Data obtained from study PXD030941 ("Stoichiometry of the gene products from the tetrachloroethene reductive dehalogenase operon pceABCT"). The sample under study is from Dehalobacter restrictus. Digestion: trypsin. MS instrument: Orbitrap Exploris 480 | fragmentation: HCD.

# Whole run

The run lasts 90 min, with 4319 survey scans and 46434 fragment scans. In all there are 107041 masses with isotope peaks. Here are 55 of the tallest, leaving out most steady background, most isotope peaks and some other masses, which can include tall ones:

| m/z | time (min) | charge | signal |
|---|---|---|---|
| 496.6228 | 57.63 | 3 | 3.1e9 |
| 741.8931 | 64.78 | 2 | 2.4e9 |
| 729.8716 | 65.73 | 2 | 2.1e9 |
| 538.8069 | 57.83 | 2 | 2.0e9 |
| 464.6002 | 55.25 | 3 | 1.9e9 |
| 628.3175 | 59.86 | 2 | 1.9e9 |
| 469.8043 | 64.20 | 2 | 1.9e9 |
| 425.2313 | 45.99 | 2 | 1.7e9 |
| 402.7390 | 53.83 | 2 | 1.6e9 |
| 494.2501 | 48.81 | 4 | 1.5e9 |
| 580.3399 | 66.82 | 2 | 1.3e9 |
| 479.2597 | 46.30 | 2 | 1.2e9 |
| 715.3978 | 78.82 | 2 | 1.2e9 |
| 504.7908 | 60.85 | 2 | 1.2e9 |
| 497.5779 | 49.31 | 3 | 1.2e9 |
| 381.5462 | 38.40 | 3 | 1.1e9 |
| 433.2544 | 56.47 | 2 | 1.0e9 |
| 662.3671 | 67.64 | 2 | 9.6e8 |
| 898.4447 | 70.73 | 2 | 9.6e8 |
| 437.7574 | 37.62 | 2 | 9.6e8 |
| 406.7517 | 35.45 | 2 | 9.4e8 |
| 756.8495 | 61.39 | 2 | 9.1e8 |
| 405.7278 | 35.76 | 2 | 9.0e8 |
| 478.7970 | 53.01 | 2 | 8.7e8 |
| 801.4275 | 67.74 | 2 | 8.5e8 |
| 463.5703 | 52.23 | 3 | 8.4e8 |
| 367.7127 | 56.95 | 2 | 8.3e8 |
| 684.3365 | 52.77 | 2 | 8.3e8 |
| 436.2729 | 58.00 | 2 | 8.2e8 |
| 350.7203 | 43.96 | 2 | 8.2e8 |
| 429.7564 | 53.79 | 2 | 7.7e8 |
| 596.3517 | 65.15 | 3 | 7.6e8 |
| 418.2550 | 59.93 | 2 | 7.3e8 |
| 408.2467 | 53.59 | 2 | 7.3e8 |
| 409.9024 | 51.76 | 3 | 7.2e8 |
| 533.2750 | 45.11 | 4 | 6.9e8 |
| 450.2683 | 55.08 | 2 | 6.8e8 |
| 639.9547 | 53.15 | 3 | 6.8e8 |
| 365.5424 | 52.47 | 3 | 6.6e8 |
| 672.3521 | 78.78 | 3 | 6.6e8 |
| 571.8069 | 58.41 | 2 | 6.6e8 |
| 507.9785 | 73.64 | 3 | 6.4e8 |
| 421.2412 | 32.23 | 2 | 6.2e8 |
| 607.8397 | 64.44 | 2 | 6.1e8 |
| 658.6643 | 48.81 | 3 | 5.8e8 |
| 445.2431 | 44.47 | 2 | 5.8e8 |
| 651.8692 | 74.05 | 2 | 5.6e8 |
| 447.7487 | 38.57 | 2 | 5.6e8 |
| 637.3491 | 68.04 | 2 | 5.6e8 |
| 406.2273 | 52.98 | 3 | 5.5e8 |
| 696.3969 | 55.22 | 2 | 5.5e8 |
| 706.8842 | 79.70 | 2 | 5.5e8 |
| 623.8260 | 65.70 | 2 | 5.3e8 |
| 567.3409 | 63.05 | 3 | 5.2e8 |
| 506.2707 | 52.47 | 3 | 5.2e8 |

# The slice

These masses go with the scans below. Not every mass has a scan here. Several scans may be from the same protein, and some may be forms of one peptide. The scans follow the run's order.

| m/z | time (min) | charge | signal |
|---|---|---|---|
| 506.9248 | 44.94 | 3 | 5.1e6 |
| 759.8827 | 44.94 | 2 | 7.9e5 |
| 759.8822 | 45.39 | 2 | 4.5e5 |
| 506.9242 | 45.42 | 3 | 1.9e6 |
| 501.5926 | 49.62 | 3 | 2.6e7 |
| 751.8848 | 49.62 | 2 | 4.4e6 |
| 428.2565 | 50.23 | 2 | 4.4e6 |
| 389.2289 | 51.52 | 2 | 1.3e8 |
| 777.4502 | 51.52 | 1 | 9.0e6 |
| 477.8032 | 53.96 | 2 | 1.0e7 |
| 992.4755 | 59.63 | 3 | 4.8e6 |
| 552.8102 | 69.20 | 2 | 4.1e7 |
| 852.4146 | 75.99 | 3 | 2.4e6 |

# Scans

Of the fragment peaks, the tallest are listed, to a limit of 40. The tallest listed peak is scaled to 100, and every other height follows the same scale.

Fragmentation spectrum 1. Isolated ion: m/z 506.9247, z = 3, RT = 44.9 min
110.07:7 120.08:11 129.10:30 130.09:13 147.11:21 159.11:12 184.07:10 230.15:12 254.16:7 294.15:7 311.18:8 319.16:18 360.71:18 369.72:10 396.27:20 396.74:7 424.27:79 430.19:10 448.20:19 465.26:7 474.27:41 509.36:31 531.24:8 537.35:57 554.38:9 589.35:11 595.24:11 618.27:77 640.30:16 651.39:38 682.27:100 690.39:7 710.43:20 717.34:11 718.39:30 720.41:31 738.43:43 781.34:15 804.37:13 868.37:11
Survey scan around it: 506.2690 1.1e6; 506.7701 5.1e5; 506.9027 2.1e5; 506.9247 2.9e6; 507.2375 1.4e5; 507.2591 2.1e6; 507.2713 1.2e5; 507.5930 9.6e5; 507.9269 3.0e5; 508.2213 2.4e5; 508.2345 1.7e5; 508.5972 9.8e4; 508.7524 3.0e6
Proposed peptides:
  RPGLINSVSM(ox)EGDK | 99%
Matched peaks:
| m/z | ion |
|---|---|
| 129.10 | y1-H2O |
| 130.09 | y1-NH3 |
| 147.11 | y1 |
| 254.16 | b2 |
| 311.18 | b3 |
| 319.16 | y3 |
| 360.71 | b7-H2O++ |
| 369.72 | b7++ |
| 396.27 | a4 |
| 424.27 | b4 |
| 430.19 | y4-H2O |
| 448.20 | y4 |
| 509.36 | a5 |
| 531.24 | y5-CH4SO |
| 537.35 | b5 |
| 595.24 | y5 |
| 618.27 | y6-CH4SO |
| 651.39 | b6 |
| 682.27 | y6 |
| 710.43 | a7 |
| 717.34 | y7-CH4SO |
| 720.41 | b7-H2O |
| 738.43 | b7 |
| 781.34 | y7 |
| 804.37 | y8-CH4SO |
| 868.37 | y8 |

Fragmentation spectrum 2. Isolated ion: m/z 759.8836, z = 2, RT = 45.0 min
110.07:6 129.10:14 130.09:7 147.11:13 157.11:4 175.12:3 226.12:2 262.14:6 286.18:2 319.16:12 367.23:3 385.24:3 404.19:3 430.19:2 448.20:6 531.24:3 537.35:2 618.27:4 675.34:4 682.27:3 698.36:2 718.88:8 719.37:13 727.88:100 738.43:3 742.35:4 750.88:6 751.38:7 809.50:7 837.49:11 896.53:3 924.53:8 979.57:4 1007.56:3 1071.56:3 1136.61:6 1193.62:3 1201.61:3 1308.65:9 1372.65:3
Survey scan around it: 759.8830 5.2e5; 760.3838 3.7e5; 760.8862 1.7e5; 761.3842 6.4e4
The same neutral mass as scan 1, in a different charge state and at about the same time. Shared peaks include scan 1's b5, b7, y1, y3, y4 and y6.
Proposed peptides:
  RPGLINSVSM(ox)EGDK | 99%
Matched peaks:
| m/z | ion |
|---|---|
| 129.10 | y1-H2O |
| 130.09 | y1-NH3 |
| 147.11 | y1 |
| 262.14 | y2 |
| 319.16 | y3 |
| 430.19 | y4-H2O |
| 448.20 | y4 |
| 531.24 | y5-CH4SO |
| 537.35 | b5 |
| 618.27 | y6-CH4SO |
| 682.27 | y6 |
| 727.88 | p-CH4SO++ |
| 738.43 | b7 |
| 750.88 | p-H2O++ |
| 751.38 | p-H2O++ isotope |
| 809.50 | a8 |
| 837.49 | b8 |
| 896.53 | a9 |
| 924.53 | b9 |
| 1007.56 | b10-CH4SO |
| 1071.56 | b10 |
| 1136.61 | b11-CH4SO |
| 1193.62 | b12-CH4SO |
| 1201.61 | y12-CH4SO |
| 1308.65 | b13-CH4SO |
| 1372.65 | b13 |

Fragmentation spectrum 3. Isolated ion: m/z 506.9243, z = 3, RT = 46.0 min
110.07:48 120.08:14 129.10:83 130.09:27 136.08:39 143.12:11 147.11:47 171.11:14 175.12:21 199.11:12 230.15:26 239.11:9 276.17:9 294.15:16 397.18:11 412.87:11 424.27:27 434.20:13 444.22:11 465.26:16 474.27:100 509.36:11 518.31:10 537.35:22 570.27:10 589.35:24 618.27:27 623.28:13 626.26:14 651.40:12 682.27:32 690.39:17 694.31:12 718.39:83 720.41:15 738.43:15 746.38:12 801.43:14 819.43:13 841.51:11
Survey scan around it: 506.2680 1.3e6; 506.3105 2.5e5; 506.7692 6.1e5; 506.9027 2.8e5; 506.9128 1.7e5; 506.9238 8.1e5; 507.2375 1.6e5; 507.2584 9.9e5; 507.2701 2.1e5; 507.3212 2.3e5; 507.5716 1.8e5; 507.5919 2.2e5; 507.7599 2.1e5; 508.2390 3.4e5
Same precursor as scan 1. Shared peaks include that scan's b4, b5, b6, b7, y1 and y6.
Proposed peptides:
  RPGLINSVSM(ox)EGDK | 90%
Matched peaks:
| m/z | ion |
|---|---|
| 129.10 | y1-H2O |
| 130.09 | y1-NH3 |
| 147.11 | y1 |
| 424.27 | b4 |
| 509.36 | a5 |
| 537.35 | b5 |
| 618.27 | y6-CH4SO |
| 651.40 | b6 |
| 682.27 | y6 |
| 720.41 | b7-H2O |
| 738.43 | b7 |

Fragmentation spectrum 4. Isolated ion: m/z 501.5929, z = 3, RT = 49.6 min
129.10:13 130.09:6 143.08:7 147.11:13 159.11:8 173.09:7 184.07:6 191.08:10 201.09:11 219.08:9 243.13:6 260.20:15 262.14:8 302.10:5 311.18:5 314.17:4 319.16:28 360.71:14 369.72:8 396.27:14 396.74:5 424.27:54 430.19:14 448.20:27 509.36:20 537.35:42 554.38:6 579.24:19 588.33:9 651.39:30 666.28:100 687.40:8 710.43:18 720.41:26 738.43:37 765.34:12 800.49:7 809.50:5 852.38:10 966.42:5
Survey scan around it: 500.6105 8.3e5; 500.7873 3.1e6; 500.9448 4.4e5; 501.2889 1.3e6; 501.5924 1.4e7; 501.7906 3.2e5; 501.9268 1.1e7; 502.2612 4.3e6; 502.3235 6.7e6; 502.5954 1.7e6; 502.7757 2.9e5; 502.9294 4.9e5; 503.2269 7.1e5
Against scan 3, the neutral mass is about 15.99 Da lighter. The peaks in common include that scan's b4, b5, b6, b7 and y1. Shifted by that mass: scan 3's y6 to 666.28.
Proposed peptides:
  RPGLINSVSMEGDK | 99%
Matched peaks:
| m/z | ion |
|---|---|
| 129.10 | y1-H2O |
| 130.09 | y1-NH3 |
| 147.11 | y1 |
| 191.08 | internal SM-CO |
| 219.08 | internal SM |
| 262.14 | y2 |
| 302.10 | internal EGD |
| 311.18 | b3 |
| 319.16 | y3 |
| 360.71 | b7-H2O++ |
| 369.72 | b7++ |
| 396.27 | a4 |
| 424.27 | b4 |
| 430.19 | y4-H2O |
| 448.20 | y4 |
| 509.36 | a5 |
| 537.35 | b5 |
| 579.24 | y5 |
| 651.39 | b6 |
| 666.28 | y6 |
| 710.43 | a7 |
| 720.41 | b7-H2O |
| 738.43 | b7 |
| 765.34 | y7 |
| 852.38 | y8 |
| 966.42 | y9 |
Probably mixed in: AELVAAVAEK, charge 2, m/z 500.79; its peaks: b2 201.09, b3 314.17, y6 588.33, y7 687.40, y8 800.49

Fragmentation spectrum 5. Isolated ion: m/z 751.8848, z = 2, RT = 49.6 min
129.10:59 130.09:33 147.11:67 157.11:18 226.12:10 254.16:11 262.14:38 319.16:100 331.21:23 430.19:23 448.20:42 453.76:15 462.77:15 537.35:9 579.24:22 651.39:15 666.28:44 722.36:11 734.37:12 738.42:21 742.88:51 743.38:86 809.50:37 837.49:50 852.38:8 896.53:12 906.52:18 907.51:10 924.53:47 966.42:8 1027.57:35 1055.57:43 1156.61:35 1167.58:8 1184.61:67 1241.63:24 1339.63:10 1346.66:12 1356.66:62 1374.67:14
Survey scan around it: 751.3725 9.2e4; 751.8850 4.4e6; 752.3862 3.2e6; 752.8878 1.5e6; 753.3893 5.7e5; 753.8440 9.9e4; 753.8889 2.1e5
The same neutral mass as scan 4, in a different charge state and at about the same time. The peaks in common include that scan's y1, y2, y3, y4, y5, y6, y8 and y9.
Proposed peptides:
  RPGLINSVSMEGDK | 99%
Matched peaks:
| m/z | ion |
|---|---|
| 129.10 | y1-H2O |
| 130.09 | y1-NH3 |
| 147.11 | y1 |
| 254.16 | b2 |
| 262.14 | y2 |
| 319.16 | y3 |
| 430.19 | y4-H2O |
| 448.20 | y4 |
| 453.76 | b9-H2O++ |
| 462.77 | b9++ |
| 537.35 | b5 |
| 579.24 | y5 |
| 651.39 | b6 |
| 666.28 | y6 |
| 738.42 | b7 |
| 742.88 | p-H2O++ |
| 743.38 | p-NH3++ |
| 809.50 | a8 |
| 837.49 | b8 |
| 852.38 | y8 |
| 896.53 | a9 |
| 906.52 | b9-H2O |
| 907.51 | b9-NH3 |
| 924.53 | b9 |
| 966.42 | y9 |
| 1027.57 | a10 |
| 1055.57 | b10 |
| 1156.61 | a11 |
| 1167.58 | b11-NH3 |
| 1184.61 | b11 |
| 1241.63 | b12 |
| 1339.63 | b13-NH3 |
| 1346.66 | y13 |
| 1356.66 | b13 |

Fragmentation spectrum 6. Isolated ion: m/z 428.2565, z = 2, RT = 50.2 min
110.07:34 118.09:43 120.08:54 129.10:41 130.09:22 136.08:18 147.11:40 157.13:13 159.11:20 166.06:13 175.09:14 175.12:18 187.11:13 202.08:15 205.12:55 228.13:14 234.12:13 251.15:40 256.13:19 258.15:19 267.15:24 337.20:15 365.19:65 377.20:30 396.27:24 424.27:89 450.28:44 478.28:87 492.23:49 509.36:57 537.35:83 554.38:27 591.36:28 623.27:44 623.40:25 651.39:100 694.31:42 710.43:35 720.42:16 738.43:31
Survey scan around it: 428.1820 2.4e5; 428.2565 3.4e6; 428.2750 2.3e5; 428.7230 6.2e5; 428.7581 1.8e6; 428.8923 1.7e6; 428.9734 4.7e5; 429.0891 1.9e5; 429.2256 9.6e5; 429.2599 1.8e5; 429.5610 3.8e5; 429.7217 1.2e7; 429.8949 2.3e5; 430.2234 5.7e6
Compared with scan 5, this peptide measures about 647.26 Da lighter. The peaks in common include scan 5's b5, b6 and b7. Moved by the same mass: scan 5's y8 to 205.12 (y2 here).
Proposed peptides:
  RPGLINSV | 98%
Matched peaks:
| m/z | ion |
|---|---|
| 118.09 | y1 |
| 187.11 | y2-H2O |
| 205.12 | y2 |
| 396.27 | a4 |
| 424.27 | b4 |
| 509.36 | a5 |
| 537.35 | b5 |
| 623.40 | a6 |
| 651.39 | b6 |
| 710.43 | a7 |
| 720.42 | b7-H2O |
| 738.43 | b7 |

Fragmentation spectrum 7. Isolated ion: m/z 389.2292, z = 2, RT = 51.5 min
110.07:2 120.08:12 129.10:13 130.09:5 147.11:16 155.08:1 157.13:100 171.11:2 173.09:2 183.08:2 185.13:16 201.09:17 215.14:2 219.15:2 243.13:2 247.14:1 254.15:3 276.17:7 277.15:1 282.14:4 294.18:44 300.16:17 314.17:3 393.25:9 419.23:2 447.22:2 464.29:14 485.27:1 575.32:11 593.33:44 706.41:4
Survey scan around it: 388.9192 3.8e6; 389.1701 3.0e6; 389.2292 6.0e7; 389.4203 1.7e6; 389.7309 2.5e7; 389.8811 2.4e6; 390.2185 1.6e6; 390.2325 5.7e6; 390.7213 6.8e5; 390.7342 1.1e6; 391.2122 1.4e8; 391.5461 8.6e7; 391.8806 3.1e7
Proposed peptides:
  AIEAVFK | 98%
Matched peaks:
| m/z | ion |
|---|---|
| 120.08 | F immonium |
| 129.10 | y1-H2O |
| 130.09 | y1-NH3 |
| 147.11 | y1 |
| 157.13 | a2 |
| 171.11 | internal AV |
| 173.09 | internal EA-CO |
| 183.08 | internal EA-H2O |
| 185.13 | b2 |
| 201.09 | internal EA |
| 215.14 | internal IE-CO |
| 219.15 | internal VF-CO |
| 243.13 | internal IE |
| 247.14 | internal VF |
| 276.17 | y2-H2O |
| 277.15 | y2-NH3 |
| 282.14 | internal EAV-H2O |
| 294.18 | y2 |
| 300.16 | internal EAV |
| 314.17 | b3 |
| 393.25 | y3 |
| 447.22 | internal EAVF |
| 464.29 | y4 |
| 575.32 | y5-H2O |
| 593.33 | y5 |
| 706.41 | y6 |

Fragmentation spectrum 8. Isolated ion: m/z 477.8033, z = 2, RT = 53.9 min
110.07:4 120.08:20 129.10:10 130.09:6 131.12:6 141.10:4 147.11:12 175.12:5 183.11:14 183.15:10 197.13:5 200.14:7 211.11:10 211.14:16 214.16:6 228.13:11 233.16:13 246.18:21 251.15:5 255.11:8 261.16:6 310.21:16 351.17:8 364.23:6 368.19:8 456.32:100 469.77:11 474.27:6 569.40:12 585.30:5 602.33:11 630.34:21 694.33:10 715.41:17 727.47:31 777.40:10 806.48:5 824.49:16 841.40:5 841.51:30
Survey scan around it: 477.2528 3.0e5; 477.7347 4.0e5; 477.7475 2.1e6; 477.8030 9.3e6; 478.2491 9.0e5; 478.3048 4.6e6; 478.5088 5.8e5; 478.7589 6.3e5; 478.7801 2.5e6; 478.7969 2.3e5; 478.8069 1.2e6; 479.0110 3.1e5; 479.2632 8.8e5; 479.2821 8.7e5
Proposed peptides:
  INGTIPIVK | 99%
Matched peaks:
| m/z | ion |
|---|---|
| 129.10 | y1-H2O |
| 130.09 | y1-NH3 |
| 147.11 | y1 |
| 183.15 | internal IP-CO |
| 200.14 | a2 |
| 211.11 | b2-NH3 |
| 211.14 | internal IP |
| 228.13 | b2 |
| 246.18 | y2 |
| 310.21 | internal PIV |
| 368.19 | b4-H2O |
| 456.32 | y4 |
| 569.40 | y5 |
| 727.47 | y7 |
| 824.49 | y8-NH3 |
| 841.51 | y8 |

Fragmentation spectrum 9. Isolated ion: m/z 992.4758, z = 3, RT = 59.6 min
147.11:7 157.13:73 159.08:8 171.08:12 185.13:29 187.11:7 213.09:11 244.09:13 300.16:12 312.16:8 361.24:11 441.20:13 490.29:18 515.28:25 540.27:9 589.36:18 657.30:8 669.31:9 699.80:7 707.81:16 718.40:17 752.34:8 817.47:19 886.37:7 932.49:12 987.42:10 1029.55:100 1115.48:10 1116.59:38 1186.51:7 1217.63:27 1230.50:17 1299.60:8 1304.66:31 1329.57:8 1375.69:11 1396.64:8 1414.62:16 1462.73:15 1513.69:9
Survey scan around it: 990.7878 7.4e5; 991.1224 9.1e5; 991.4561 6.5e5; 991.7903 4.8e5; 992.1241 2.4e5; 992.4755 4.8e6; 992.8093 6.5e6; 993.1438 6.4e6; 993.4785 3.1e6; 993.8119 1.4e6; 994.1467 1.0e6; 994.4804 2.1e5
Proposed peptides:
  AIDQTNDGAHYLDVSASTSPDVEVETLK | 99%
Matched peaks:
| m/z | ion |
|---|---|
| 147.11 | y1 |
| 157.13 | a2 |
| 159.08 | internal SA |
| 185.13 | b2 |
| 187.11 | internal VS |
| 213.09 | internal PD |
| 244.09 | internal DQ |
| 300.16 | b3 |
| 312.16 | internal PDV |
| 361.24 | y3 |
| 441.20 | internal PDVE |
| 490.29 | y4 |
| 515.28 | y9++ |
| 540.27 | internal PDVEV |
| 589.36 | y5 |
| 669.31 | internal PDVEVE |
| 707.81 | b13++ |
| 718.40 | y6 |
| 817.47 | y7 |
| 932.49 | y8 |
| 1029.55 | y9 |
| 1116.59 | y10 |
| 1186.51 | b11 |
| 1217.63 | y11 |
| 1299.60 | b12 |
| 1304.66 | y12 |
| 1375.69 | y13 |
| 1414.62 | b13 |
| 1462.73 | y14 |
| 1513.69 | b14 |

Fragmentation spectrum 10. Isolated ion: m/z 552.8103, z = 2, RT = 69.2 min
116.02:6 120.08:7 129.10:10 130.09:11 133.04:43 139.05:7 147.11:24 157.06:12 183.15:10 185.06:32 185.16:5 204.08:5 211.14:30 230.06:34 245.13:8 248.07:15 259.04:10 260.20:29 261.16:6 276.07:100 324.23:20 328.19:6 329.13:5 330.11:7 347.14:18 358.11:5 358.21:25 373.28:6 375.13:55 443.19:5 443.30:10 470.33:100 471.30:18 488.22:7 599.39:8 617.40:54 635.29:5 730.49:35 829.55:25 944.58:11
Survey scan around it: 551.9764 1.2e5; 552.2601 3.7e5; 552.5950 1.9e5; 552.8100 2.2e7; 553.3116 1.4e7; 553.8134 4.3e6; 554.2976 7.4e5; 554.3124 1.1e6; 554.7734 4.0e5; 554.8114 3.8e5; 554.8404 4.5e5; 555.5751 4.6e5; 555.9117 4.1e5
Proposed peptides:
  C(cam)DVIFPLIK | 99%
Matched peaks:
| m/z | ion |
|---|---|
| 120.08 | F immonium |
| 129.10 | y1-H2O |
| 130.09 | y1-NH3 |
| 133.04 | a1 |
| 147.11 | y1 |
| 183.15 | internal PL-CO |
| 211.14 | internal PL |
| 245.13 | internal FP |
| 248.07 | a2 |
| 260.20 | y2 |
| 261.16 | internal IF |
| 276.07 | b2 |
| 324.23 | internal PLI |
| 328.19 | internal DVI |
| 347.14 | a3 |
| 358.21 | internal IFP |
| 373.28 | y3 |
| 375.13 | b3 |
| 470.33 | y4 |
| 471.30 | internal IFPL |
| 488.22 | b4 |
| 617.40 | y5 |
| 635.29 | b5 |
| 730.49 | y6 |
| 829.55 | y7 |
| 944.58 | y8 |

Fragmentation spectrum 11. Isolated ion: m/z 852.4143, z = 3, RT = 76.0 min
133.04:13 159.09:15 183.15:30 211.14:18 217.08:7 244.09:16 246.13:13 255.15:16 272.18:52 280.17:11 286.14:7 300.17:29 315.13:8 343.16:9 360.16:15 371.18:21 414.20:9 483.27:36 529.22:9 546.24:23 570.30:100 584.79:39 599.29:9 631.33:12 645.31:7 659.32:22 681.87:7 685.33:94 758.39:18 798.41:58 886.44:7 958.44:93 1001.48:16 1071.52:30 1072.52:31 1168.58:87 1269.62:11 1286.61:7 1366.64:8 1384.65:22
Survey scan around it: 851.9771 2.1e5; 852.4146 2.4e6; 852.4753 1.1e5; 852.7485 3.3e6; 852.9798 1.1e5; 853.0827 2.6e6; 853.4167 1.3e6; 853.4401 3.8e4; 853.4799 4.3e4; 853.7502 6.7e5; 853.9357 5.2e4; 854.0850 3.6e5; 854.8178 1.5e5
Proposed peptides:
  WLMDIVQDAVDTPLC(cam)IDSPNPR | 99%
Matched peaks:
| m/z | ion |
|---|---|
| 133.04 | C(cam) immonium |
| 159.09 | W immonium |
| 183.15 | internal PL-CO |
| 211.14 | internal PL |
| 217.08 | internal DT |
| 244.09 | internal QD |
| 255.15 | y2-NH3 |
| 286.14 | internal DAV |
| 300.17 | b2 |
| 315.13 | internal QDA |
| 343.16 | internal VQD |
| 360.16 | internal LMD |
| 371.18 | internal PLC(cam) |
| 414.20 | internal VQDA |
| 483.27 | y4 |
| 546.24 | b4 |
| 570.30 | y5 |
| 584.79 | y10++ |
| 599.29 | internal PLC(cam)ID |
| 631.33 | a5 |
| 659.32 | b5 |
| 685.33 | y6 |
| 758.39 | b6 |
| 798.41 | y7 |
| 886.44 | b7 |
| 958.44 | y8 |
| 1001.48 | b8 |
| 1071.52 | y9 |
| 1072.52 | b9 |
| 1168.58 | y10 |
| 1269.62 | y11 |
| 1286.61 | b11 |
| 1366.64 | y12-H2O |
| 1384.65 | y12 |

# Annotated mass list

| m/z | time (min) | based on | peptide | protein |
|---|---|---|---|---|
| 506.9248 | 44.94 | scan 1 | RPGLINSVSM(ox)EGDK | Methyltetrahydrofolate cobalamin methyltransferase (A0A857DDM9) |
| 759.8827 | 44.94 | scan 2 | RPGLINSVSM(ox)EGDK | Methyltetrahydrofolate cobalamin methyltransferase (A0A857DDM9) |
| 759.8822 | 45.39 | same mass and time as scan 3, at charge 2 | RPGLINSVSM(ox)EGDK | Methyltetrahydrofolate cobalamin methyltransferase (A0A857DDM9) |
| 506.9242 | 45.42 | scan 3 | RPGLINSVSM(ox)EGDK | Methyltetrahydrofolate cobalamin methyltransferase (A0A857DDM9) |
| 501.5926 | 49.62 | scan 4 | RPGLINSVSMEGDK | Methyltetrahydrofolate cobalamin methyltransferase (A0A857DDM9) |
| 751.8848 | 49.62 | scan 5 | RPGLINSVSMEGDK | Methyltetrahydrofolate cobalamin methyltransferase (A0A857DDM9) |
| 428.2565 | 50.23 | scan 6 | RPGLINSV | Methyltetrahydrofolate cobalamin methyltransferase (A0A857DDM9) |
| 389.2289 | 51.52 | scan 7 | AIEAVFK | Methyltetrahydrofolate cobalamin methyltransferase (A0A857DDM9) |
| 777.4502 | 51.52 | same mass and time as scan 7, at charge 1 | AIEAVFK | Methyltetrahydrofolate cobalamin methyltransferase (A0A857DDM9) |
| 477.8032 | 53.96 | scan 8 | INGTIPIVK | Methyltetrahydrofolate cobalamin methyltransferase (A0A857DDM9) |
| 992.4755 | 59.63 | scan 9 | AIDQTNDGAHYLDVSASTSPDVEVETLK | Methyltetrahydrofolate cobalamin methyltransferase (A0A857DDM9) |
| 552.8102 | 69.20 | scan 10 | C(cam)DVIFPLIK | Methyltetrahydrofolate cobalamin methyltransferase (A0A857DDM9) |
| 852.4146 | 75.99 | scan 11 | WLMDIVQDAVDTPLC(cam)IDSPNPR | Methyltetrahydrofolate cobalamin methyltransferase (A0A857DDM9) |

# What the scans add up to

- Scans 1, 2, 3, 4, 5, 6, 7, 8, 9, 10 and 11: 7 peptides of Methyltetrahydrofolate cobalamin methyltransferase (GQ588_00950, A0A857DDM9). These scans cover residues 8-16, 31-87 and 91-113 of its 267 residues.